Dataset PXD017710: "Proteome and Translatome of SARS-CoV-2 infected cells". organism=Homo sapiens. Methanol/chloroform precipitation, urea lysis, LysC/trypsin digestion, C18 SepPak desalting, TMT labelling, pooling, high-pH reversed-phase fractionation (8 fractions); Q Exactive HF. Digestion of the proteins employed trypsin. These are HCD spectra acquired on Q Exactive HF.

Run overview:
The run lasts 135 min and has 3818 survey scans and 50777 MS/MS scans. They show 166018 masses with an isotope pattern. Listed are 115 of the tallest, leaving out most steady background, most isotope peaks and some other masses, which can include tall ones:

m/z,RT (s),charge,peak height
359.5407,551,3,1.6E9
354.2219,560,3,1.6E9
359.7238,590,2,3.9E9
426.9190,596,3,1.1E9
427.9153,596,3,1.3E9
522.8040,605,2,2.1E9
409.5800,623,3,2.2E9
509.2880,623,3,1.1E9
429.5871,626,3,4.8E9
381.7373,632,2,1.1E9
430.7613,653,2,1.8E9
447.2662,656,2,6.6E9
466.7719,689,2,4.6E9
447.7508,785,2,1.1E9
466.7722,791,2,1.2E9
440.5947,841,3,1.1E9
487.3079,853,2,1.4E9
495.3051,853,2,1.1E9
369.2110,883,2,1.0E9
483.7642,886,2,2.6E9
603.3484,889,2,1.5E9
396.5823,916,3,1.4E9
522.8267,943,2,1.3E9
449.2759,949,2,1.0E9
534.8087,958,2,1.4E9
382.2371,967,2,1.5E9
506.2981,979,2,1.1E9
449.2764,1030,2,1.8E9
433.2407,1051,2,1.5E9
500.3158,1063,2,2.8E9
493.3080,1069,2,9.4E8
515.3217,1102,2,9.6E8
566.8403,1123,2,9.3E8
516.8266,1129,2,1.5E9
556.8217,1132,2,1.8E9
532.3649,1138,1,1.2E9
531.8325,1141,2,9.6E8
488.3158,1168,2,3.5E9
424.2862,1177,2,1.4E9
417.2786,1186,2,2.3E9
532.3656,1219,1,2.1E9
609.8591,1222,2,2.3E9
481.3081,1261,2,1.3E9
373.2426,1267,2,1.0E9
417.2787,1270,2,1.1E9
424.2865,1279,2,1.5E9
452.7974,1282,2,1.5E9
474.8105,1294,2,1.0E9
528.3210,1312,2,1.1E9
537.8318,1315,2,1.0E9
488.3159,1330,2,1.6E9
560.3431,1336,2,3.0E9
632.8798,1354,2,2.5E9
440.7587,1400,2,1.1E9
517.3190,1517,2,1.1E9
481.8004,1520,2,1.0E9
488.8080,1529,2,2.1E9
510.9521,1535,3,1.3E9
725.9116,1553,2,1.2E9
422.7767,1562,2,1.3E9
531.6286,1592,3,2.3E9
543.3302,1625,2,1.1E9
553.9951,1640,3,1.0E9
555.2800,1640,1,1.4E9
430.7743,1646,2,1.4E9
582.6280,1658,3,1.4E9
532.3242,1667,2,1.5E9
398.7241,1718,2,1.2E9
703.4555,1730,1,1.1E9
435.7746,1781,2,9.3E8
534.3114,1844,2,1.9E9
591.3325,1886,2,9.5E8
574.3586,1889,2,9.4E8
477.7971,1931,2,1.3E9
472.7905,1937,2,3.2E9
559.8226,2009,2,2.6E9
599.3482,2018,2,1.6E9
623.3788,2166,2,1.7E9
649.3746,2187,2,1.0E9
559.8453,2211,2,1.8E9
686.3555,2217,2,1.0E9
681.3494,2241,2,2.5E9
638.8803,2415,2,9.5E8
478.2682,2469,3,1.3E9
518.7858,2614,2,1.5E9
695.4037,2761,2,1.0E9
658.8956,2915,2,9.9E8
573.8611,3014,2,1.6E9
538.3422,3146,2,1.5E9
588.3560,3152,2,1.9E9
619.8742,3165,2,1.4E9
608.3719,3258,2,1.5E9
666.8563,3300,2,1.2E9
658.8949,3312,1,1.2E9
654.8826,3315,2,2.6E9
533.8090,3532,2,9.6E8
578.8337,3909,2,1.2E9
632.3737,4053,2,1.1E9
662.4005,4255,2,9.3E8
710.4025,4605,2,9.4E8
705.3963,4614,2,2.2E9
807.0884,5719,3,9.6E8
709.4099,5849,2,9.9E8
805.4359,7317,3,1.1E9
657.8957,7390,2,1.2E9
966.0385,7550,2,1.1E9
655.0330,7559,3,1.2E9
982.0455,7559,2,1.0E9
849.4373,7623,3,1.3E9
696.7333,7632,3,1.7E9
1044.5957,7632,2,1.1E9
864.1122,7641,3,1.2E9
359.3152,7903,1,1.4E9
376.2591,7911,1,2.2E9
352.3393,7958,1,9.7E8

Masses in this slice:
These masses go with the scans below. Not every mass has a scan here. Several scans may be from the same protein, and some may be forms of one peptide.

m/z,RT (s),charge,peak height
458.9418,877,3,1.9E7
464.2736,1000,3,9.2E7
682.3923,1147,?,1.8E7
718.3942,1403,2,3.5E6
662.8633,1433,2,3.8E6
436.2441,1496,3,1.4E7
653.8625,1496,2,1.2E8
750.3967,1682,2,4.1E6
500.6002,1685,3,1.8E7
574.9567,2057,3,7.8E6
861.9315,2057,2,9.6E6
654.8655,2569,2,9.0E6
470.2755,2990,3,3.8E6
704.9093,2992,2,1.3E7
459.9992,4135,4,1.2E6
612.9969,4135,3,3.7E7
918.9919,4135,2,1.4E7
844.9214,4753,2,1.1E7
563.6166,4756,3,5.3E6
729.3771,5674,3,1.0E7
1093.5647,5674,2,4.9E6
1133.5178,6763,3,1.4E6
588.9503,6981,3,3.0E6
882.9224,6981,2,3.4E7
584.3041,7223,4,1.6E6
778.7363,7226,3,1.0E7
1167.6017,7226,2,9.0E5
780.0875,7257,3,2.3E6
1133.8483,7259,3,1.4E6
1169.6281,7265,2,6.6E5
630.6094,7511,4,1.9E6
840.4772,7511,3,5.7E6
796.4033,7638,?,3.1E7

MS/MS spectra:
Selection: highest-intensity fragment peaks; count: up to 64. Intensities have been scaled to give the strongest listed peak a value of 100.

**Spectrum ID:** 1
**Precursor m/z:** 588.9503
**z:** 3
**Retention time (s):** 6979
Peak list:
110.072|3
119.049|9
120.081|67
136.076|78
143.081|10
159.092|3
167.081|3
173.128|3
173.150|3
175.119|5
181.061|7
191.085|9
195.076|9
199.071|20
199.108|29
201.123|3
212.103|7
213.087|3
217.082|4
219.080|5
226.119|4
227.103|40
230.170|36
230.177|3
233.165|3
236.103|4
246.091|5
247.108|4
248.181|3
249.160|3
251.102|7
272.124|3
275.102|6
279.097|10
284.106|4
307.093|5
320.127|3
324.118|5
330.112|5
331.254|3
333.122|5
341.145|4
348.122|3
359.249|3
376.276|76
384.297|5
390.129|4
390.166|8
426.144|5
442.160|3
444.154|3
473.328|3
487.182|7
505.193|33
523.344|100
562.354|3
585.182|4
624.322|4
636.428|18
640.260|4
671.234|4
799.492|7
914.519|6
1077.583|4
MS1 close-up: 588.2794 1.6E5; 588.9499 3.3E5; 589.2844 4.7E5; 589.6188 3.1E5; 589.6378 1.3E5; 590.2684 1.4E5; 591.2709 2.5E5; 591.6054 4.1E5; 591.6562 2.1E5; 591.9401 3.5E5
First choice: (ac)-SSMNPEYDYLFK(tmt) (0.99)
From: Ras-related protein Rab-1A (RAB1A, P62820)
Marked peaks:
120.08 immonium F
136.08 immonium Y
191.09 internal SM-CO
199.07 b2-H2O
199.11 internal PE-CO
212.10 internal NP
217.08 b2
219.08 internal SM
227.10 internal PE
230.17 cleaved tag
246.09 internal MN
251.10 internal YD-CO
279.10 internal YD
320.13 a3
330.11 b3-H2O
333.12 internal SMN
341.15 internal NPE
348.12 b3
359.25 y1-NH3
376.28 y1
390.17 internal PEY
442.16 internal YDY
444.15 b4-H2O
505.19 internal PEYD
523.34 y2
636.43 y3
671.23 b6-NH3
799.49 y4
914.52 y5
1077.58 y6

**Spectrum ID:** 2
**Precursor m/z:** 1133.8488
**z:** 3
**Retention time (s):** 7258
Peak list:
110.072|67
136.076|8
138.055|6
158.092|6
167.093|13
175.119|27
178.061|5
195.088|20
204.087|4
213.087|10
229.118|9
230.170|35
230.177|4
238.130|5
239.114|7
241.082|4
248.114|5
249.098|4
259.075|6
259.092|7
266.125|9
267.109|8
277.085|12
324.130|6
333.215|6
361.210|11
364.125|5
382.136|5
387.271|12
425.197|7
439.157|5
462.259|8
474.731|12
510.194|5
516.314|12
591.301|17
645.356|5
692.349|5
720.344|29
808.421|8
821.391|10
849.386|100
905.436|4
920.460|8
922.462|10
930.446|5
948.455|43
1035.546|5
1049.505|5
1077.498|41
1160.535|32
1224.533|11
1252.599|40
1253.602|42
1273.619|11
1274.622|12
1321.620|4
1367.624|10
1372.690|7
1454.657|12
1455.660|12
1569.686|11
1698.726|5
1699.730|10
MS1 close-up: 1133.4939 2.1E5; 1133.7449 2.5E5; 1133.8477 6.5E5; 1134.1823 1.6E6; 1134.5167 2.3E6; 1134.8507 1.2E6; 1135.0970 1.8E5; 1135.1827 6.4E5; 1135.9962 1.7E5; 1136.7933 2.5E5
First choice: (tmt)-MTEEEVEM(ox)LVAGHEDSN(deam)GC(cam)INYEELVR (0.99)
From: Isoform Smooth muscle of Myosin light polypeptide 6 (MYL6, P60660-2)
Marked peaks:
110.07 immonium H
136.08 immonium Y
158.09 y1-NH3
167.09 internal GH-CO
175.12 y1
195.09 internal GH
229.12 internal EV
230.17 cleaved tag
239.11 internal HE-CO
241.08 internal EE-H2O
249.10 internal HE-H2O
259.08 internal EM(ox)-H2O
259.09 internal EE
266.13 internal AGH
267.11 internal HE
277.09 internal EM(ox)
324.13 internal GHE
333.22 a1
361.21 b1
364.13 internal HED-H2O
382.14 internal HED
387.27 y3
439.16 internal GHED
462.26 b2
516.31 y4
591.30 b3
645.36 y5
692.35 a4
720.34 b4
808.42 y6
821.39 a5
849.39 b5
905.44 y7-NH3
920.46 a6
922.46 y7
930.45 b6-H2O
948.46 b6
1035.55 y8
1049.51 a7
1077.50 b7
1160.54 b8-CH4SO
1224.53 b8
1252.60 y10
1253.60 y10 iso1
1273.62 b9-CH4SO
1274.62 b9-CH4SO iso1
1367.62 y11
1372.69 b10-CH4SO
1454.66 y12
1455.66 y12 iso1
1569.69 y13
1698.73 y14
1699.73 y14 iso1

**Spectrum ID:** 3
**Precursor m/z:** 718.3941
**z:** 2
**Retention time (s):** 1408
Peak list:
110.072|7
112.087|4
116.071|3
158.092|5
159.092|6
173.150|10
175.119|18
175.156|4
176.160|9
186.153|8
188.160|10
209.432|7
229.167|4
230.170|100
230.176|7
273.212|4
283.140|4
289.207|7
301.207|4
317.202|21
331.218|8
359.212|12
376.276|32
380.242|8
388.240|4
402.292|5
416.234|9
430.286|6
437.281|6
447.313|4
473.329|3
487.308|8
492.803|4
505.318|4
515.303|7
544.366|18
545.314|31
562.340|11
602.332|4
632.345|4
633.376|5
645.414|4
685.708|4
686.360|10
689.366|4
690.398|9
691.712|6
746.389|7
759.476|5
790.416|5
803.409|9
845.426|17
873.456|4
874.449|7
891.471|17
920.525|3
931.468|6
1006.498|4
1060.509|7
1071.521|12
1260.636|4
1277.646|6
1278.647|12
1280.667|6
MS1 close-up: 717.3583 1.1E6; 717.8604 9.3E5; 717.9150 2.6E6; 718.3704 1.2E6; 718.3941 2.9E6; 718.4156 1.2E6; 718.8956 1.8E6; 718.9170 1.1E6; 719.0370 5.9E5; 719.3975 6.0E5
First choice: (tmt)-SLDSNGAGEK(tmt) (0.99)
From: Bcl-2-like protein 13 (BCL2L13, Q9BXK5)
Marked peaks:
230.17 cleaved tag
289.21 a1
317.20 b1
376.28 y1
402.29 a2
430.29 b2
487.31 y2-H2O
505.32 y2
545.31 b3
562.34 y3
632.35 b4
633.38 y4
690.40 y5
746.39 b5
803.41 b6
873.46 y7-H2O
874.45 b7
891.47 y7
931.47 b8
1006.50 y8
1060.51 b9

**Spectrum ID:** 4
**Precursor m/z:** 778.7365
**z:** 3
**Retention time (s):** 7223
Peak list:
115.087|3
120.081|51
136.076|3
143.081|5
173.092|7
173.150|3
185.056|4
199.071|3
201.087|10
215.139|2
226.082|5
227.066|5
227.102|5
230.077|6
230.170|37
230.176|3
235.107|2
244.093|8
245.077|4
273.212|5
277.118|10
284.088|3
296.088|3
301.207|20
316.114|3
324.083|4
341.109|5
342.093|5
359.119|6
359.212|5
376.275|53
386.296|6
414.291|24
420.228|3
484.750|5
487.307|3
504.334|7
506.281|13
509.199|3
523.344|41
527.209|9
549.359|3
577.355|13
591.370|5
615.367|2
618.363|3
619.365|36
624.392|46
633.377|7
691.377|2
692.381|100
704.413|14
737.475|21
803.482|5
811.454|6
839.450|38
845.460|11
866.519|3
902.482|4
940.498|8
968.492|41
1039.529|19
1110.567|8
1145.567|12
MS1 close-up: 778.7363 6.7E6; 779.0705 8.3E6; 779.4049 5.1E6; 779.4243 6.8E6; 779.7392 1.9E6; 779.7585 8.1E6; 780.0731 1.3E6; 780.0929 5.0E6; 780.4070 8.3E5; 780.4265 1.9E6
First choice: (tmt)-AIYDFEAAEDNELTFK(tmt) (0.99)
From: Signal transducing adapter molecule 1 (STAM, Q92783)
Marked peaks:
115.09 internal AA-CO
120.08 immonium F
136.08 immonium Y
143.08 internal AA
173.09 internal EA-CO
201.09 internal EA
215.14 internal LT
226.08 internal NE-H2O
227.07 internal ED-H2O
230.08 internal DN
230.17 cleaved tag
244.09 internal NE
245.08 internal ED
273.21 a1
277.12 internal FE
301.21 b1
316.11 internal AED
341.11 internal EDN-H2O
359.12 internal EDN
376.28 y1
386.30 a2
414.29 b2
523.34 y2
549.36 a3
577.36 b3
624.39 y3
692.38 b4
737.48 y4
811.45 a5
839.45 b5
866.52 y5
940.50 a6
968.49 b6
1039.53 b7
1110.57 b8
Further peaks fit a co-eluting peptide: (tmt)-EFLPEGQDIGAFVAEQK(tmt) (3+, m/z 779.42): y2 504.33, b2 506.28, b3 619.37, y3 633.38, y4 704.41, y5 803.48, b5 845.46, b6 902.48, b8 1145.57

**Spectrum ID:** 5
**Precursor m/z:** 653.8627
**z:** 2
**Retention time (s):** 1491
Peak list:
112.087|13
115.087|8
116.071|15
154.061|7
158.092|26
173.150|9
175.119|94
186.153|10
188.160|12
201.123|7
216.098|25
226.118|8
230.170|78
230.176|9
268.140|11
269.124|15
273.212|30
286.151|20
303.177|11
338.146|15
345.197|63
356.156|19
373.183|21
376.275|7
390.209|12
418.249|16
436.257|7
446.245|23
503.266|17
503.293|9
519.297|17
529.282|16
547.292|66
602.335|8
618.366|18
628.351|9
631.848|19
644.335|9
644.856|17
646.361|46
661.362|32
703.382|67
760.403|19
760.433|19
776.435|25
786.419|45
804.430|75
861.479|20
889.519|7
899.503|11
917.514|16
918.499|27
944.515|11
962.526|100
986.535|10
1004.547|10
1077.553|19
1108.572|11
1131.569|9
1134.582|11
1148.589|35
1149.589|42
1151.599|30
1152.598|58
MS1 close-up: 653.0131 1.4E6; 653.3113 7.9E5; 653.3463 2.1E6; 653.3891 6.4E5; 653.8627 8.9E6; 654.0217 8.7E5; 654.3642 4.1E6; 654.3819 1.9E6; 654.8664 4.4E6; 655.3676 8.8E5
First choice: (tmt)-DTTVGTLSQR (0.99)
From: 26S proteasome non-ATPase regulatory subunit 7 (PSMD7, P51665)
Marked peaks:
112.09 immonium R-NH3
158.09 y1-NH3
175.12 y1
201.12 internal TV
216.10 internal SQ
230.17 cleaved tag
286.15 y2-NH3
303.18 y2
345.20 b1
373.18 y3-NH3
390.21 y3
418.25 a2
446.25 b2
503.29 y4
519.30 a3
529.28 b3-H2O
547.29 b3
618.37 a4
628.35 b4-H2O
644.34 y6-NH3
644.86 precursor-H2O²⁺
646.36 b4
661.36 y6
703.38 b5
760.43 y7
776.44 a6
786.42 b6-H2O
804.43 b6
861.48 y8
889.52 a7
899.50 b7-H2O
917.51 b7
944.52 y9-H2O
962.53 y9
986.54 b8-H2O
1004.55 b8

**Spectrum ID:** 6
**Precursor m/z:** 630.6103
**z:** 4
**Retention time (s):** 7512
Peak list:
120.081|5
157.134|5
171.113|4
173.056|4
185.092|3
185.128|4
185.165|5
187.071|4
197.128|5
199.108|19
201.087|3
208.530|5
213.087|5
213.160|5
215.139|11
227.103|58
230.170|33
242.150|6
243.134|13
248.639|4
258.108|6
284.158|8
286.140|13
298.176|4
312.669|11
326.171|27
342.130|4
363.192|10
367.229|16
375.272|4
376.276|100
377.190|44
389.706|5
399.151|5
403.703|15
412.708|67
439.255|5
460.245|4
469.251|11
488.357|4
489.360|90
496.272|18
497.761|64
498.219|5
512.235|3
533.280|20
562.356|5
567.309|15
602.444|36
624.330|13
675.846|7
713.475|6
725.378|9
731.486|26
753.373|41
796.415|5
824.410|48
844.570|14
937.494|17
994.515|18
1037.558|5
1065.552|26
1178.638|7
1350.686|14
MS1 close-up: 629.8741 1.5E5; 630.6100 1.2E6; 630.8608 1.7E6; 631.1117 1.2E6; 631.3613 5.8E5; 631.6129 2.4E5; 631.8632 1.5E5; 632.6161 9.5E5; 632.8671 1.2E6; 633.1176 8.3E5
First choice: (tmt)-HEAGEALGAIGDPEVLEILK(tmt) (0.99)
From: Deoxyhypusine hydroxylase (DOHH, Q9BU89)
Marked peaks:
157.13 internal AL-CO
171.11 internal LG
173.06 internal GD
185.09 internal DP-CO
185.13 internal AL
185.17 internal VL-CO
187.07 internal GE
199.11 internal PE-CO
201.09 internal EA
213.09 internal DP
213.16 internal VL
215.14 internal LE-CO
227.10 internal PE
230.17 cleaved tag
242.15 internal ALG
243.13 internal LE
248.64 b2²⁺
258.11 internal EAG
284.16 b3²⁺
286.14 internal IGD
312.67 b4²⁺
326.17 internal PEV
342.13 internal DPE
367.23 b1
376.28 y1
377.19 b5²⁺
399.15 internal GDPE
403.70 b6-H2O²⁺
412.71 b6²⁺
439.26 internal PEVL
460.25 b7-H2O²⁺
469.25 b7²⁺
489.36 y2
496.27 b2
497.76 b8²⁺
533.28 b9²⁺
567.31 b3
602.44 y3
624.33 b4
675.85 b12²⁺
713.48 y4-H2O
725.38 a5
731.49 y4
753.37 b5
796.42 a6
824.41 b6
844.57 y5
937.49 b7
994.52 b8
1037.56 a9
1065.55 b9
1178.64 b10
1350.69 b12

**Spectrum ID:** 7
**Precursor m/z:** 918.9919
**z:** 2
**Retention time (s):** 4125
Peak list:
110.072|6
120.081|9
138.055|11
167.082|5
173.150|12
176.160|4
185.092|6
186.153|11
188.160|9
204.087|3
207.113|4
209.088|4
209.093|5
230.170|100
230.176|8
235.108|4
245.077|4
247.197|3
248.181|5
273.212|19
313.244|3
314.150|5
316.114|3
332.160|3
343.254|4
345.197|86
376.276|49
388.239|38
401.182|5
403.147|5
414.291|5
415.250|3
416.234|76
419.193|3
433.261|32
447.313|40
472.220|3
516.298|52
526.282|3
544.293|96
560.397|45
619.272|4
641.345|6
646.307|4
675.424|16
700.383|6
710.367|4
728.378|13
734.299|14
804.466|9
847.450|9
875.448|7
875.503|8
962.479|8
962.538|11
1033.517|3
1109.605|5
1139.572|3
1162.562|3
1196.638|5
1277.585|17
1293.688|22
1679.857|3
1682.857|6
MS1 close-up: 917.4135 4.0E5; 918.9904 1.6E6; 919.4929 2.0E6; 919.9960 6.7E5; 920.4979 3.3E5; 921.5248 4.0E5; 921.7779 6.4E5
First choice: (tmt)-DAQPSFSAEDIAK(tmt) (0.99)
From: DNA replication licensing factor MCM3 (MCM3, P25205)
Marked peaks:
120.08 immonium F
167.08 internal PS-H2O
185.09 internal PS
207.11 internal SF-CO
230.17 cleaved tag
235.11 internal SF
245.08 internal ED
314.15 internal PSF-H2O
316.11 internal AED
332.16 internal PSF
345.20 b1
376.28 y1
388.24 a2
403.15 internal SAED
416.23 b2
419.19 internal PSFS
447.31 y2
516.30 a3
526.28 b3-H2O
544.29 b3
560.40 y3
619.27 internal PSFSAE
641.35 b4
675.42 y4
700.38 a5
710.37 b5-H2O
728.38 b5
804.47 y5
847.45 a6
875.45 b6
875.50 y6
962.48 b7
962.54 y7
1033.52 b8
1109.61 y8
1162.56 b9
1196.64 y9
1277.59 b10
1293.69 y10

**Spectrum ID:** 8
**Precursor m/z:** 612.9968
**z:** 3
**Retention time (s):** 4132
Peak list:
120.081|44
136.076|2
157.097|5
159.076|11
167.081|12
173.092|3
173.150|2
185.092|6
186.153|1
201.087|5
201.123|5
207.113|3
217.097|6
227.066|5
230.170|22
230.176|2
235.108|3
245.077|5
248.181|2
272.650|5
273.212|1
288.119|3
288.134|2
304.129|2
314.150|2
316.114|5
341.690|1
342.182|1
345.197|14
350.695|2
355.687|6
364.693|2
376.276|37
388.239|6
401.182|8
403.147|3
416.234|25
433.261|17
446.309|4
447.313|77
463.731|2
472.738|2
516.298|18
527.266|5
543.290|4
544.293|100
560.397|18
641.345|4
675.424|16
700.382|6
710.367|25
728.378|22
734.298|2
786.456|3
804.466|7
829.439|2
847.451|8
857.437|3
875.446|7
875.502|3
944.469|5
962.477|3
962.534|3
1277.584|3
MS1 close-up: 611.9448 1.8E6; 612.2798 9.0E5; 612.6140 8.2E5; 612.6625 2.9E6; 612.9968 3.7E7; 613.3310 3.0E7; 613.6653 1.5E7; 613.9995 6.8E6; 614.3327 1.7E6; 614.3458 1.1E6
Same neutral mass as scan 7, in a different charge state and at about the same time. Recurring here: scan 7's b10, y1, y2, y3, y4, y5, y6 and y7.
First choice: (tmt)-DAQPSFSAEDIAK(tmt) (0.99)
From: DNA replication licensing factor MCM3 (MCM3, P25205)
Marked peaks:
120.08 immonium F
157.10 internal PS-CO
159.08 internal SA
167.08 internal PS-H2O
173.09 internal AE-CO
185.09 internal PS
201.09 internal AE
207.11 internal SF-CO
217.10 internal SF-H2O
227.07 internal ED-H2O
230.17 cleaved tag
235.11 internal SF
245.08 internal ED
288.12 internal SAE
316.11 internal AED
345.20 b1
376.28 y1
388.24 a2
403.15 internal SAED
416.23 b2
447.31 y2
516.30 a3
527.27 b3-NH3
544.29 b3
560.40 y3
641.35 b4
675.42 y4
700.38 a5
710.37 b5-H2O
728.38 b5
786.46 y5-H2O
804.47 y5
847.45 a6
857.44 b6-H2O
875.45 b6
875.50 y6
944.47 b7-H2O
962.48 b7
962.53 y7
1277.58 b10

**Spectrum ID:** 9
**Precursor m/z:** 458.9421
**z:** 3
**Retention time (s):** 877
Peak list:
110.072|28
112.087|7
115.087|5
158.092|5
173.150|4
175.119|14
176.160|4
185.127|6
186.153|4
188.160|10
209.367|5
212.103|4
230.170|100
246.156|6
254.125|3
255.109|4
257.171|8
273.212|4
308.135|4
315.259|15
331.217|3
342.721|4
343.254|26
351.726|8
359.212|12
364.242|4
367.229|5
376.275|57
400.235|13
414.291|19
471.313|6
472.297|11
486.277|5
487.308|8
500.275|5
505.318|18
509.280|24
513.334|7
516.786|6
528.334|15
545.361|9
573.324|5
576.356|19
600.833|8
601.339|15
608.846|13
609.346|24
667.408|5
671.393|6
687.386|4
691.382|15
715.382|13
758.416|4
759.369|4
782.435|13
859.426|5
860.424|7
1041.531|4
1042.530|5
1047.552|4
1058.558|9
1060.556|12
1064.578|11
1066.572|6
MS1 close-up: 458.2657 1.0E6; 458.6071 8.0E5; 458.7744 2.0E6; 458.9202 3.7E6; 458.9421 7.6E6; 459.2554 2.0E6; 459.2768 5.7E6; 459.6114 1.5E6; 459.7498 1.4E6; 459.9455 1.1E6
First choice: (tmt)-IANRDAEK(tmt) (0.99)
From: 26S proteasome non-ATPase regulatory subunit 7 (PSMD7, P51665)
Marked peaks:
112.09 immonium R-NH3
230.17 cleaved tag
315.26 a1
342.72 b4²⁺
343.25 b1
376.28 y1
400.24 b5²⁺
414.29 b2
487.31 y2-H2O
500.28 b7²⁺
505.32 y2
516.79 y7²⁺
528.33 b3
576.36 y3
667.41 b4-NH3
691.38 y4
782.44 b5-NH3

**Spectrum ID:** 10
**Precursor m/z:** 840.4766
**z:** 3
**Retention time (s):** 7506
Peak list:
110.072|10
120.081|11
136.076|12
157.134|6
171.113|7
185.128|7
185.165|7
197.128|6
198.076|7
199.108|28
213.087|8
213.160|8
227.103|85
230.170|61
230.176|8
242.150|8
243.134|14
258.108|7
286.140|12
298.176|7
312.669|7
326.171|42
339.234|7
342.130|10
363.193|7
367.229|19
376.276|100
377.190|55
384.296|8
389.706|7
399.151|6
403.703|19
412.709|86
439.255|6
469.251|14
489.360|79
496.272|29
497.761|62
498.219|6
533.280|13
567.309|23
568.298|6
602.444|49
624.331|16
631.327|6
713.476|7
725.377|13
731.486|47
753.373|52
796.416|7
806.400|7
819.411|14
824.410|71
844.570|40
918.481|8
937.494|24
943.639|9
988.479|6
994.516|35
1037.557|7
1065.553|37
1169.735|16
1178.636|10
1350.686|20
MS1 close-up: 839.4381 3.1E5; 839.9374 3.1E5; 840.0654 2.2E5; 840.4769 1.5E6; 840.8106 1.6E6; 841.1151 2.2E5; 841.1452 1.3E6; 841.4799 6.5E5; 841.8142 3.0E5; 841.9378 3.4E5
The same neutral mass as scan 6, in a different charge state and at about the same time. Shared peaks include that scan's b9²⁺, b10, b12, y1, y2, y3, y4 and y5.
First choice: (tmt)-HEAGEALGAIGDPEVLEILK(tmt) (0.99)
From: Deoxyhypusine hydroxylase (DOHH, Q9BU89)
Marked peaks:
110.07 immonium H
157.13 internal AL-CO
171.11 internal LG
185.13 internal AL
185.17 internal VL-CO
199.11 internal PE-CO
213.09 internal DP
213.16 internal VL
227.10 internal PE
230.17 cleaved tag
242.15 internal ALG
243.13 internal LE
258.11 internal EAG
286.14 internal IGD
312.67 b4²⁺
326.17 internal PEV
339.23 a1
342.13 internal DPE
367.23 b1
376.28 y1
377.19 b5²⁺
399.15 internal GDPE
403.70 b6-H2O²⁺
412.71 b6²⁺
439.26 internal PEVL
469.25 b7²⁺
489.36 y2
496.27 b2
497.76 b8²⁺
533.28 b9²⁺
567.31 b3
568.30 internal PEVLE
602.44 y3
624.33 b4
713.48 y4-H2O
725.38 a5
731.49 y4
753.37 b5
796.42 a6
806.40 b6-H2O
824.41 b6
844.57 y5
937.49 b7
943.64 y6
994.52 b8
1037.56 a9
1065.55 b9
1169.74 y8
1178.64 b10
1350.69 b12

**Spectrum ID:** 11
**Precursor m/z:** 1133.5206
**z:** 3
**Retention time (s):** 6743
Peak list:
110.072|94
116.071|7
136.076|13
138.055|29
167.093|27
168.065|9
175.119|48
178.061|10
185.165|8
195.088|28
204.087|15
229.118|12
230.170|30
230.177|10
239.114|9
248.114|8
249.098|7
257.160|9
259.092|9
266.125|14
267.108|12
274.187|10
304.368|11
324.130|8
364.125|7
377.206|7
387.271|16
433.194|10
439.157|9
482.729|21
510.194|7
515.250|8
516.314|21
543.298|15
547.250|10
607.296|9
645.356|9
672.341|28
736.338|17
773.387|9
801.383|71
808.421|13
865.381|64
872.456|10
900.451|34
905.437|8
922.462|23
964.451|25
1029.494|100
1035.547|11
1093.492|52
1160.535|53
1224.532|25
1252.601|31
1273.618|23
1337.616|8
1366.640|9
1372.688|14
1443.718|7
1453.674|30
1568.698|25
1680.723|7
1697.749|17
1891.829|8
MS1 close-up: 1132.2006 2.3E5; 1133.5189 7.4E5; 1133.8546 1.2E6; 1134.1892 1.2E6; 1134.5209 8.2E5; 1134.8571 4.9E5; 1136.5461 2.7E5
Compared with scan 2, the neutral mass is about 0.98 Da lighter. The peaks in common include that scan's y1, y3, y4, y5, y6, y7, y8 and y10. Shifted by that mass: scan 2's y11 to 1366.64, y12 to 1453.67, y13 to 1568.70, y14 to 1697.75.
First choice: (tmt)-M(ox)TEEEVEMLVAGHEDSNGC(cam)INYEELVR (0.99)
From: Isoform Smooth muscle of Myosin light polypeptide 6 (MYL6, P60660-2)
Marked peaks:
110.07 immonium H
136.08 immonium Y
167.09 internal GH-CO
175.12 y1
195.09 internal GH
229.12 internal EV
230.17 cleaved tag
239.11 internal HE-CO
249.10 internal HE-H2O
257.16 y2-NH3
259.09 internal EE
266.13 internal AGH
267.11 internal HE
274.19 y2
324.13 internal GHE
377.21 b1
387.27 y3
439.16 internal GHED
516.31 y4
543.30 b3-CH4SO
607.30 b3
645.36 y5
672.34 b4-CH4SO
736.34 b4
801.38 b5-CH4SO
808.42 y6
865.38 b5
900.45 b6-CH4SO
905.44 y7-NH3
922.46 y7
964.45 b6
1029.49 b7-CH4SO
1035.55 y8
1093.49 b7
1160.54 b8-CH4SO
1224.53 b8
1252.60 y10
1273.62 b9-CH4SO
1337.62 b9
1366.64 y11
1372.69 b10-CH4SO
1443.72 b11-CH4SO
1453.67 y12
1568.70 y13
1680.72 y14-NH3
1697.75 y14
1891.83 y16

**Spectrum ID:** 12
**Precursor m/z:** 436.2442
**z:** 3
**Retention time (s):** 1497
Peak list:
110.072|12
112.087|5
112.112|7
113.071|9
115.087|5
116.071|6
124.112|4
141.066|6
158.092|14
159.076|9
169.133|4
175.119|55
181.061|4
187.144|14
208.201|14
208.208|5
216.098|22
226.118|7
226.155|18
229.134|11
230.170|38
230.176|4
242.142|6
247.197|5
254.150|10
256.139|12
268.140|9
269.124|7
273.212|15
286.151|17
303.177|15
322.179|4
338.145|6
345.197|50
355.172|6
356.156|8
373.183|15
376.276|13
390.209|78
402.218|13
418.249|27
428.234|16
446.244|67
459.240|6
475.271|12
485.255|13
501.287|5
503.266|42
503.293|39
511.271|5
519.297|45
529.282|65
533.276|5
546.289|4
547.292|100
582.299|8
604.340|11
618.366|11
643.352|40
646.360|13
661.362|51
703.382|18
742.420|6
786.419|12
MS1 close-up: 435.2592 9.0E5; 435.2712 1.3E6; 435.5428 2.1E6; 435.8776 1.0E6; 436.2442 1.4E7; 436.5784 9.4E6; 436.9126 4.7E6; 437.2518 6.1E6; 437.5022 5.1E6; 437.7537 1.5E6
Same neutral mass as scan 5, in a different charge state and at about the same time. The peaks in common include that scan's b3, b4, b5, y1, y2, y3, y4 and y6.
First choice: (tmt)-DTTVGTLSQR (0.99)
From: 26S proteasome non-ATPase regulatory subunit 7 (PSMD7, P51665)
Marked peaks:
112.09 immonium R-NH3
141.07 internal GT-H2O
158.09 y1-NH3
159.08 internal GT
175.12 y1
216.10 internal SQ
230.17 cleaved tag
254.15 y7³⁺
286.15 y2-NH3
303.18 y2
322.18 y6-H2O²⁺
345.20 b1
373.18 y3-NH3
390.21 y3
418.25 a2
428.23 b2-H2O
446.24 b2
503.29 y4
519.30 a3
529.28 b3-H2O
547.29 b3
604.34 y5
618.37 a4
643.35 y6-H2O
646.36 b4
661.36 y6
703.38 b5
742.42 y7-H2O
786.42 b6-H2O

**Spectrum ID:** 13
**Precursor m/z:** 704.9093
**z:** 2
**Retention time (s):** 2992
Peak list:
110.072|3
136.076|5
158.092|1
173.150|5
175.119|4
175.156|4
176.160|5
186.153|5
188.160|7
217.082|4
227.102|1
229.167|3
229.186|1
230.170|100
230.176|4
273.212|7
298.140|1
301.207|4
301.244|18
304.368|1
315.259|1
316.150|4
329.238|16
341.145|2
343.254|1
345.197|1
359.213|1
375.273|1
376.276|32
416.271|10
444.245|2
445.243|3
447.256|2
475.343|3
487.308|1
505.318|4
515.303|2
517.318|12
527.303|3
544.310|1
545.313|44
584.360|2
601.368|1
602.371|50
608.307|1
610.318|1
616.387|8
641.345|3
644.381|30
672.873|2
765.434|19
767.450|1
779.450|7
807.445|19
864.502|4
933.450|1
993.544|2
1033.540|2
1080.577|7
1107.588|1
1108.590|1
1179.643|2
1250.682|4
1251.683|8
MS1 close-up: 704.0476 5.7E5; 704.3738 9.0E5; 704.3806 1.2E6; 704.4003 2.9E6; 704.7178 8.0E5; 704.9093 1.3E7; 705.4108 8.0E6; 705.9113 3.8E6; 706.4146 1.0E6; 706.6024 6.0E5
First choice: (tmt)-VSEVYPEK(tmt) (0.99)
From: Solute carrier family 2, facilitated glucose transporter member 5 (SLC2A5, P22732)
Marked peaks:
136.08 immonium Y
217.08 internal SE
227.10 internal PE
230.17 cleaved tag
298.14 internal SEV-H2O
301.24 a1
316.15 internal SEV
329.24 b1
376.28 y1
416.27 b2
487.31 y2-H2O
505.32 y2
517.32 a3
527.30 b3-H2O
545.31 b3
584.36 y3-H2O
602.37 y3
616.39 a4
644.38 b4
765.43 y4
779.45 a5
807.45 b5
864.50 y5
993.54 y6
1033.54 b7
1080.58 y7

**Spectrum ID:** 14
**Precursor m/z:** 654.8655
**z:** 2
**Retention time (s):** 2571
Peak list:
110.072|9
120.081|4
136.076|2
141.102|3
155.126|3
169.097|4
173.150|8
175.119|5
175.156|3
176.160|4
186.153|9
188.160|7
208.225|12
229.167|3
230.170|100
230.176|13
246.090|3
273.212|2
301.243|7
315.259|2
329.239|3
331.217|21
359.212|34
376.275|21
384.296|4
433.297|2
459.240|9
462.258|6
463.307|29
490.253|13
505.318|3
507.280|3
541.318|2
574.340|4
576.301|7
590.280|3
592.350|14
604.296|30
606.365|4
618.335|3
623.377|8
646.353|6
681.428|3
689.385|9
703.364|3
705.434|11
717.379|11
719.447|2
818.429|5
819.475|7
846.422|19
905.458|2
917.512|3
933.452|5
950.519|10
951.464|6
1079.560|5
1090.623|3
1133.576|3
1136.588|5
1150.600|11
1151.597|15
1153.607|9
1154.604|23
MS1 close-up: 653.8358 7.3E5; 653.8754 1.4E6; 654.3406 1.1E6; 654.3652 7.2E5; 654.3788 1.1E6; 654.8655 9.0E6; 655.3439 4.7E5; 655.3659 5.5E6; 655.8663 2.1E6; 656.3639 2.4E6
First choice: (tmt)-EMNLESK(tmt) (0.99)
From: Zinc finger protein 512 (ZNF512, Q96ME7)
Marked peaks:
230.17 cleaved tag
246.09 internal MN
331.22 a1
359.21 b1
376.28 y1
462.26 a2
463.31 y2
490.25 b2
574.34 y3-H2O
576.30 a3
592.35 y3
604.30 b3
646.35 precursor-NH3²⁺
689.39 a4
705.43 y4
717.38 b4
818.43 a5
819.48 y5
846.42 b5
905.46 a6
933.45 b6
950.52 y6

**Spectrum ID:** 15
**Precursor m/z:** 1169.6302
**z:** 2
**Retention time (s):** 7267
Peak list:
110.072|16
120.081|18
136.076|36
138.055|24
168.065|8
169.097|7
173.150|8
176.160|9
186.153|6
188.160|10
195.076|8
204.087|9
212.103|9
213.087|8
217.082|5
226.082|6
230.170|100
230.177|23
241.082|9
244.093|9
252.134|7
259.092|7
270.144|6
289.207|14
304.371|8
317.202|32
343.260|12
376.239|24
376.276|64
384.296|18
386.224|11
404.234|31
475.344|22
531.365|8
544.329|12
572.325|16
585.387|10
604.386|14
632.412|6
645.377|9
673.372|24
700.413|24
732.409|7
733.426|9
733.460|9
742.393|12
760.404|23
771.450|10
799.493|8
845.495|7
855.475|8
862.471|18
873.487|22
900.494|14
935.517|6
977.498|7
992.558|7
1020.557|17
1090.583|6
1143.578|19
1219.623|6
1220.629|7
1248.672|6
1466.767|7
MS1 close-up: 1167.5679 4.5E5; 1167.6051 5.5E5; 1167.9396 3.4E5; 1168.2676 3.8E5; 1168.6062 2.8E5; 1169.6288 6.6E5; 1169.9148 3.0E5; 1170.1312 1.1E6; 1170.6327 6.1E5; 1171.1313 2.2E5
First choice: (tmt)-SSPATSLFVELDEEEVK(tmt) (0.99)
From: Bcl-2-like protein 13 (BCL2L13, Q9BXK5)
Marked peaks:
120.08 immonium F
169.10 internal PA
230.17 cleaved tag
241.08 internal EE-H2O
252.13 internal PAT-H2O
259.09 internal EE
270.14 internal PAT
289.21 a1
317.20 b1
376.24 a2
376.28 y1
386.22 b2-H2O
404.23 b2
475.34 y2
544.33 a4
572.33 b4
604.39 y3
645.38 a5
673.37 b5
732.41 a6
733.43 y4
742.39 b6-H2O
760.40 b6
845.50 a7
855.48 b7-H2O
862.47 y5
873.49 b7
977.50 y6
992.56 a8
1020.56 b8
1090.58 y7
1219.62 y8
1220.63 y8 iso1
1248.67 b10

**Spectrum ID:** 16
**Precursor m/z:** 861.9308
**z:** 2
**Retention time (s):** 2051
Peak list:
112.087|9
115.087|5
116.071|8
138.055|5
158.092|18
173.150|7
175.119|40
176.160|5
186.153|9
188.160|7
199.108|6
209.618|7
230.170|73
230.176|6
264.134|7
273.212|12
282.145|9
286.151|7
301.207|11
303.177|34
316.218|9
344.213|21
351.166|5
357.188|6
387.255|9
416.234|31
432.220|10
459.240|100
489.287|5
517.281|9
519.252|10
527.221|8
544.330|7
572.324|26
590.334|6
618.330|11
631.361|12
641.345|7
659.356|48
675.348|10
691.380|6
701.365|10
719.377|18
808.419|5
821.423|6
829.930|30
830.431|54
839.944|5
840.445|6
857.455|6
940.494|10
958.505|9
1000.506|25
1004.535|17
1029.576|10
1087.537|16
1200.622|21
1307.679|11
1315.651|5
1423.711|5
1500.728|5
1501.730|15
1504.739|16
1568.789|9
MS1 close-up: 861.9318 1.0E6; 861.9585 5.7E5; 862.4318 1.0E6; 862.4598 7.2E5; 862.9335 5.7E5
First choice: (tmt)-NDLSPTTVM(ox)SEGAR (0.99)
From: Flavin reductase (NADPH) (BLVRB, P30043)
Marked peaks:
112.09 immonium R-NH3
158.09 y1-NH3
175.12 y1
230.17 cleaved tag
286.15 y3-NH3
303.18 y3
316.22 a1
344.21 b1
432.22 y4
459.24 b2
519.25 y5
544.33 a3
572.32 b3
631.36 a4
641.35 b4-H2O
659.36 b4
829.93 precursor-CH4SO²⁺
830.43 precursor-CH4SO²⁺ iso1
857.46 b6
940.49 b7-H2O
958.51 b7
1000.51 y10-CH4SO
1087.54 y11-CH4SO
1200.62 y12-CH4SO
1315.65 y13-CH4SO

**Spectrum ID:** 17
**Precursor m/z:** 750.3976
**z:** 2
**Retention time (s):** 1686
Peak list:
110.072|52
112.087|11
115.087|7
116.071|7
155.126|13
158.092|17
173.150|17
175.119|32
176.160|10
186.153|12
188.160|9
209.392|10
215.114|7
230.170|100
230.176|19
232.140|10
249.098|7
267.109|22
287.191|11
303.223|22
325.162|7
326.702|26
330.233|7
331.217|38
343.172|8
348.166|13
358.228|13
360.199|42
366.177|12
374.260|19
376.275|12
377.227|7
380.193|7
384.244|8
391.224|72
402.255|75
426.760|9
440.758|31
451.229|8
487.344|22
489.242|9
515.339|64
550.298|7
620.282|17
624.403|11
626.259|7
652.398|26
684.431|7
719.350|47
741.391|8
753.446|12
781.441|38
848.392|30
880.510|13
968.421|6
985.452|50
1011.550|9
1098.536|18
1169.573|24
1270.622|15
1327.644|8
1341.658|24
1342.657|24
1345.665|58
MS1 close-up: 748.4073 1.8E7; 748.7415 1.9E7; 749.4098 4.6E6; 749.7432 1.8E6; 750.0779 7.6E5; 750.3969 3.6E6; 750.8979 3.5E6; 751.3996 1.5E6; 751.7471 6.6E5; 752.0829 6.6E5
First choice: (tmt)-TAIHEVMEQGR (0.99)
From: DNA replication licensing factor MCM3 (MCM3, P25205)
Marked peaks:
110.07 immonium H
112.09 immonium R-NH3
158.09 y1-NH3
175.12 y1
215.11 y2-NH3
230.17 cleaved tag
232.14 y2
249.10 internal HE-H2O
267.11 internal HE
303.22 a1
331.22 b1
343.17 y3-NH3
348.17 internal HEV-H2O
360.20 y3
366.18 internal HEV
374.26 a2
380.19 internal IHE
384.24 b2-H2O
391.22 b5²⁺
402.26 b2
440.76 b6²⁺
451.23 internal AIHE
487.34 a3
489.24 y4
515.34 b3
620.28 y5
624.40 a4
652.40 b4
719.35 y6
741.39 precursor-H2O²⁺
753.45 a5
781.44 b5
848.39 y7
880.51 b6
968.42 y8-NH3
985.45 y8
1011.55 b7
1098.54 y9
1169.57 y10

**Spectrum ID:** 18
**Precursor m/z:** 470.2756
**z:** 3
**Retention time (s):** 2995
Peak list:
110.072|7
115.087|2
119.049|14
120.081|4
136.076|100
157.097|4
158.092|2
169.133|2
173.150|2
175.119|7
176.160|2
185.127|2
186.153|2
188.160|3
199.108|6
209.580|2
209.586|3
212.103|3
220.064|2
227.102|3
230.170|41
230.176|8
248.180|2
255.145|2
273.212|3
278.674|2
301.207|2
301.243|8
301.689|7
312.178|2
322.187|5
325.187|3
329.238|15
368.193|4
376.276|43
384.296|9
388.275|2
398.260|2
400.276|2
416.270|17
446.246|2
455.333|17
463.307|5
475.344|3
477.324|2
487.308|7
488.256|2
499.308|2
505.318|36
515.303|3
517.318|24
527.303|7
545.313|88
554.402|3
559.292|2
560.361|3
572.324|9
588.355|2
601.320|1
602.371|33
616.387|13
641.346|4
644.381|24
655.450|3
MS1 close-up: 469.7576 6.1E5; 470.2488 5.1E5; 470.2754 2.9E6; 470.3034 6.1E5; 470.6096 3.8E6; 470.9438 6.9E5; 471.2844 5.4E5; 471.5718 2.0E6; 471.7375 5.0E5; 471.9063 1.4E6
The same neutral mass as scan 13, at another charge and at about the same time. The peaks in common include scan 13's b1, b2, b3, b4, y1, y2 and y3.
First choice: (tmt)-VSEVYPEK(tmt) (0.99)
From: Solute carrier family 2, facilitated glucose transporter member 5 (SLC2A5, P22732)
Marked peaks:
136.08 immonium Y
199.11 internal PE-CO
227.10 internal PE
230.17 cleaved tag
301.24 a1
301.69 y3²⁺
329.24 b1
376.28 y1
388.28 a2
398.26 b2-H2O
416.27 b2
487.31 y2-H2O
505.32 y2
517.32 a3
527.30 b3-H2O
545.31 b3
602.37 y3
616.39 a4
644.38 b4

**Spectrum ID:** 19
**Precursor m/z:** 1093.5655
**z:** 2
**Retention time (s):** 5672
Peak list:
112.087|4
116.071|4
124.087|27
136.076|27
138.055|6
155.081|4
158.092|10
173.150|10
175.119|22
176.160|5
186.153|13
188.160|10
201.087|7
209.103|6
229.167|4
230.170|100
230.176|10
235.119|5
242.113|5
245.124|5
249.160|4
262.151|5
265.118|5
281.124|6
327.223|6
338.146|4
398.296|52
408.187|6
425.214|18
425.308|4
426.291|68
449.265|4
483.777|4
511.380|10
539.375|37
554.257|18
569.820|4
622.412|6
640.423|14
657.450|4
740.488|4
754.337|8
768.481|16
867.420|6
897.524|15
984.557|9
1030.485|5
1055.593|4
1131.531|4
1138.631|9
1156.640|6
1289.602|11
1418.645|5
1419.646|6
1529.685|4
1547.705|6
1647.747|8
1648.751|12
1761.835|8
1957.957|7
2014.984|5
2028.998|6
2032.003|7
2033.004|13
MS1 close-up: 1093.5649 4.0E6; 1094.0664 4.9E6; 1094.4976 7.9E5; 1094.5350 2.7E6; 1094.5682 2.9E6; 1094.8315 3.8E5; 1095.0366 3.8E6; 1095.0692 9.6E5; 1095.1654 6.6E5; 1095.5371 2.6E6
First choice: (tmt)-PVLTQESATYIAEEYSR (0.99)
From: DNA replication licensing factor MCM3 (MCM3, P25205)
Marked peaks:
112.09 immonium R-NH3
136.08 immonium Y
158.09 y1-NH3
175.12 y1
201.09 internal AE
230.17 cleaved tag
245.12 y2-NH3
262.15 y2
265.12 internal TY
327.22 b1
398.30 a2
408.19 y3-NH3
425.21 y3
426.29 b2
511.38 a3
539.38 b3
554.26 y4
622.41 b4-H2O
640.42 b4
740.49 a5
754.34 y6
768.48 b5
867.42 y7
897.52 b6
984.56 b7
1030.49 y8
1055.59 b8
1131.53 y9
1138.63 b9-H2O
1156.64 b9
1289.60 y11
1418.65 y12
1419.65 y12 iso1
1529.69 y13-NH3
1647.75 y14
1648.75 y14 iso1

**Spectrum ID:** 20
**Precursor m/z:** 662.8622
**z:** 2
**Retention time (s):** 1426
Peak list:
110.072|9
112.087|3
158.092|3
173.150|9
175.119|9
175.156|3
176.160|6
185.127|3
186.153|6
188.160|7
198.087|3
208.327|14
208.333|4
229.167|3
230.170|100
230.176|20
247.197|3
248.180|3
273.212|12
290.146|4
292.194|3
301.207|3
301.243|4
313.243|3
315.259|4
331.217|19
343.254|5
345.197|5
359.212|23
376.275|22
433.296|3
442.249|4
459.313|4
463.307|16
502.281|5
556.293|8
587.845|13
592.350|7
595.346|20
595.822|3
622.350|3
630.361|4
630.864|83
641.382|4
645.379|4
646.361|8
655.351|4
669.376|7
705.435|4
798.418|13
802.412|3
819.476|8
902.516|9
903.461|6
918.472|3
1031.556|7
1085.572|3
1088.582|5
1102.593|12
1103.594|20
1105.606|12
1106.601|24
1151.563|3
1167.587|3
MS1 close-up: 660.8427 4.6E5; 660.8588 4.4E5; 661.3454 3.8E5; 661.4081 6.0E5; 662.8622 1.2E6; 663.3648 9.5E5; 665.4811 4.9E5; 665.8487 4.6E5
Relative to scan 14, this peptide measures about 15.99 Da heavier. The peaks in common include that scan's b1, y1, y2, y3, y4 and y5.
First choice: (tmt)-EM(ox)NLESK(tmt) (0.99)
From: Zinc finger protein 512 (ZNF512, Q96ME7)
Marked peaks:
230.17 cleaved tag
331.22 a1
359.21 b1
376.28 y1
442.25 b2-CH4SO
463.31 y2
556.29 b3-CH4SO
592.35 y3
630.86 precursor-CH4SO²⁺
669.38 b4-CH4SO
705.44 y4
798.42 b5-CH4SO
819.48 y5
902.52 y6-CH4SO

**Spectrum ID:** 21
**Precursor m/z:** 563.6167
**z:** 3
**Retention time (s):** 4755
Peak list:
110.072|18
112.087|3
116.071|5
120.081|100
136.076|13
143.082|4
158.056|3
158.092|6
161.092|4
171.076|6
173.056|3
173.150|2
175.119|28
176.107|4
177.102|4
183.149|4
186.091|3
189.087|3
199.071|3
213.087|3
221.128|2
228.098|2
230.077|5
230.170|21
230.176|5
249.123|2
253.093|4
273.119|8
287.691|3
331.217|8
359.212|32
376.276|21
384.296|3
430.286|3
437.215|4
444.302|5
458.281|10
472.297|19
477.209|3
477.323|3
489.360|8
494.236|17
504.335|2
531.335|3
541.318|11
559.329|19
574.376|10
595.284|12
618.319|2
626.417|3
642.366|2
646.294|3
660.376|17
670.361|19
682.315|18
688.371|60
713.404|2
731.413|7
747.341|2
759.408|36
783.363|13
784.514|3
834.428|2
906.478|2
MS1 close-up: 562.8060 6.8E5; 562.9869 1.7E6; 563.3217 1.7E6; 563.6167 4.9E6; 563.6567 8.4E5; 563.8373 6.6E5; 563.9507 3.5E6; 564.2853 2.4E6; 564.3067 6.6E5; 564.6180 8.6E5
First choice: (tmt)-EISEAFTSTGFDR (0.99)
From: Bcl-2-like protein 13 (BCL2L13, Q9BXK5)
Marked peaks:
112.09 immonium R-NH3
120.08 immonium F
158.09 y1-NH3
161.09 internal TS-CO
171.08 internal TS-H2O
175.12 y1
189.09 internal TS
221.13 internal FT-CO
230.17 cleaved tag
249.12 internal FT
273.12 y2-NH3
331.22 a1
359.21 b1
437.22 y3
444.30 a2
472.30 b2
477.21 y4-NH3
494.24 y4
531.34 a3
541.32 b3-H2O
559.33 b3
595.28 y5
660.38 a4
670.36 b4-H2O
682.32 y6
688.37 b4
731.41 a5
759.41 b5
783.36 y7
906.48 b6

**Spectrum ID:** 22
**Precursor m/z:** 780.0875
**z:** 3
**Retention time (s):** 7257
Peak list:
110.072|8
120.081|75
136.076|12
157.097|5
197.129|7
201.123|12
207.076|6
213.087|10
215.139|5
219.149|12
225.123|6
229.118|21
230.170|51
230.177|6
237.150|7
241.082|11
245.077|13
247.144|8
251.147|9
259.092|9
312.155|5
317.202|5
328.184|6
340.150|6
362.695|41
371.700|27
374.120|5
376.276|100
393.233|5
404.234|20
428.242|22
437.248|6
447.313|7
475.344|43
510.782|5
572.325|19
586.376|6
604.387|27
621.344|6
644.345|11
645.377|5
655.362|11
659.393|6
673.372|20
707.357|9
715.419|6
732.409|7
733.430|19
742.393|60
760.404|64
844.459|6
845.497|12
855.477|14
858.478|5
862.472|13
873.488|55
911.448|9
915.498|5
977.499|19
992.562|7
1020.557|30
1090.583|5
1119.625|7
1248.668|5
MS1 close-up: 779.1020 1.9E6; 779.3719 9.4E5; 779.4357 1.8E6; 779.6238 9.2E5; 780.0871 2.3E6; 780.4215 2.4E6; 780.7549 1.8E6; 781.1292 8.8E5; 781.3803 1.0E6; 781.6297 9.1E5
Same neutral mass as scan 15, at another charge and at about the same time. Recurring here: scan 15's b10, y1, y2, y3, y4, y5, y6 and y7.
First choice: (tmt)-SSPATSLFVELDEEEVK(tmt) (0.99)
From: Bcl-2-like protein 13 (BCL2L13, Q9BXK5)
Marked peaks:
120.08 immonium F
201.12 internal SL
219.15 internal FV-CO
229.12 internal VE
230.17 cleaved tag
241.08 internal EE-H2O
245.08 internal DE
247.14 internal FV
259.09 internal EE
317.20 b1
374.12 internal DEE
376.28 y1
404.23 b2
475.34 y2
572.33 b4
586.38 y3-H2O
604.39 y3
645.38 a5
655.36 b5-H2O
673.37 b5
715.42 y4-H2O
732.41 a6
733.43 y4
742.39 b6-H2O
760.40 b6
844.46 y5-H2O
845.50 a7
855.48 b7-H2O
862.47 y5
873.49 b7
977.50 y6
992.56 a8
1020.56 b8
1090.58 y7
1119.63 b9
1248.67 b10

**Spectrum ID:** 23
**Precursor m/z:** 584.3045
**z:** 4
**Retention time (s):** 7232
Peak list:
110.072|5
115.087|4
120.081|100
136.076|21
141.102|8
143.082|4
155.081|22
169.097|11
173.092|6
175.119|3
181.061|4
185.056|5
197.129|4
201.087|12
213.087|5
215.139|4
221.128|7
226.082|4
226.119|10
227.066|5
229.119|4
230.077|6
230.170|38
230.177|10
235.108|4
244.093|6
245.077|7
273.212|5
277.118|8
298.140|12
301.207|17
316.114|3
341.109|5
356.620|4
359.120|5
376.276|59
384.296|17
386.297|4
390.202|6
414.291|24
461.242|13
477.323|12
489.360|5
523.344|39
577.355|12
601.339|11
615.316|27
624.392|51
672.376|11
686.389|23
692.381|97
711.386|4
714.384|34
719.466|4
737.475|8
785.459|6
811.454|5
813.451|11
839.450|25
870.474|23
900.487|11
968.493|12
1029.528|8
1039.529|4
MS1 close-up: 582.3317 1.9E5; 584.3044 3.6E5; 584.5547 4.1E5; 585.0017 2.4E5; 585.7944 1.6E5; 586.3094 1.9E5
The same neutral mass as scan 4, in a different charge state and at about the same time. Shared peaks include that scan's b4, b5, b6, b7, y1, y2, y3 and y4.
First choice: (tmt)-AIYDFEAAEDNELTFK(tmt) (0.99)
From: Signal transducing adapter molecule 1 (STAM, Q92783)
Marked peaks:
115.09 internal AA-CO
120.08 immonium F
136.08 immonium Y
143.08 internal AA
173.09 internal EA-CO
197.13 internal LT-H2O
201.09 internal EA
215.14 internal LT
226.08 internal NE-H2O
227.07 internal ED-H2O
230.08 internal DN
230.17 cleaved tag
244.09 internal NE
245.08 internal ED
273.21 a1
277.12 internal FE
301.21 b1
316.11 internal AED
341.11 internal EDN-H2O
359.12 internal EDN
376.28 y1
386.30 a2
414.29 b2
523.34 y2
577.36 b3
624.39 y3
692.38 b4
719.47 y4-H2O
737.48 y4
811.45 a5
839.45 b5
968.49 b6
1039.53 b7
Further peaks fit a co-eluting peptide: (tmt)-ELEALDEVFTK(tmt) (3+, m/z 584.67): y2 477.32, b3 601.34, b4 672.38, b5 785.46, b6 900.49, b7 1029.53

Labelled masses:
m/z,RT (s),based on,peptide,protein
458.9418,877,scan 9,(tmt)-IANRDAEK(tmt),PSMD7
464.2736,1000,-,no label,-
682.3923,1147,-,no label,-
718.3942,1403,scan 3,(tmt)-SLDSNGAGEK(tmt),BCL2L13
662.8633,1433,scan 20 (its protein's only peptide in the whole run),(tmt)-EM(ox)NLESK(tmt),ZNF512 (rests on one peptide)
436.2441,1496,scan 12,(tmt)-DTTVGTLSQR,PSMD7
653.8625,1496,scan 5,(tmt)-DTTVGTLSQR,PSMD7
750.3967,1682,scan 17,(tmt)-TAIHEVMEQGR,MCM3
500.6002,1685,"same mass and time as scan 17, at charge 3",(tmt)-TAIHEVMEQGR,MCM3
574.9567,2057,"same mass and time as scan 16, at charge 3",(tmt)-NDLSPTTVM(ox)SEGAR,BLVRB
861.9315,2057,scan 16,(tmt)-NDLSPTTVM(ox)SEGAR,BLVRB
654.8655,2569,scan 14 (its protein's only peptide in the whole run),(tmt)-EMNLESK(tmt),ZNF512 (rests on one peptide)
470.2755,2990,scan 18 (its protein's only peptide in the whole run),(tmt)-VSEVYPEK(tmt),SLC2A5 (rests on one peptide)
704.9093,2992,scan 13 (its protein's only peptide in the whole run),(tmt)-VSEVYPEK(tmt),SLC2A5 (rests on one peptide)
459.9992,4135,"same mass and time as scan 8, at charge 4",(tmt)-DAQPSFSAEDIAK(tmt),MCM3
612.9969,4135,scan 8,(tmt)-DAQPSFSAEDIAK(tmt),MCM3
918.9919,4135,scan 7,(tmt)-DAQPSFSAEDIAK(tmt),MCM3
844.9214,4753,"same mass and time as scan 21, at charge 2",(tmt)-EISEAFTSTGFDR,BCL2L13
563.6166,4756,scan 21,(tmt)-EISEAFTSTGFDR,BCL2L13
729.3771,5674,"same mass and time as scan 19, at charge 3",(tmt)-PVLTQESATYIAEEYSR,MCM3
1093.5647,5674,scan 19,(tmt)-PVLTQESATYIAEEYSR,MCM3
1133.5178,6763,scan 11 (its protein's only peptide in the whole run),(tmt)-M(ox)TEEEVEMLVAGHEDSNGC(cam)INYEELVR,MYL6 (rests on one peptide)
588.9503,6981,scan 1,(ac)-SSMNPEYDYLFK(tmt),RAB1A
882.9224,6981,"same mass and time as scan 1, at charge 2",(ac)-SSMNPEYDYLFK(tmt),RAB1A
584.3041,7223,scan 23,(tmt)-AIYDFEAAEDNELTFK(tmt),STAM
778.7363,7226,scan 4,(tmt)-AIYDFEAAEDNELTFK(tmt),STAM
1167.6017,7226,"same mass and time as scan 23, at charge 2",(tmt)-AIYDFEAAEDNELTFK(tmt),STAM
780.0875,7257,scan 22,(tmt)-SSPATSLFVELDEEEVK(tmt),BCL2L13
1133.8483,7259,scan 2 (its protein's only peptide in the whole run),(tmt)-MTEEEVEM(ox)LVAGHEDSN(deam)GC(cam)INYEELVR,MYL6 (rests on one peptide)
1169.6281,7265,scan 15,(tmt)-SSPATSLFVELDEEEVK(tmt),BCL2L13
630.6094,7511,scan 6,(tmt)-HEAGEALGAIGDPEVLEILK(tmt),DOHH
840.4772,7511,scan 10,(tmt)-HEAGEALGAIGDPEVLEILK(tmt),DOHH
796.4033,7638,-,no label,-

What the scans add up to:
- Scans 3, 15, 21 and 22: 3 peptides of Bcl-2-like protein 13 (BCL2L13, Q9BXK5). These scans cover residues 73-85, 288-297 and 370-386 of its 485 residues.
- Scans 5, 9 and 12: 2 peptides of 26S proteasome non-ATPase regulatory subunit 7 (PSMD7, P51665). These scans cover residues 181-190 and 280-287 of its 324 residues.
- Scans 7, 8, 17 and 19: 3 peptides of DNA replication licensing factor MCM3 (MCM3, P25205). These scans cover residues 271-283, 420-430 and 580-596 of its 808 residues.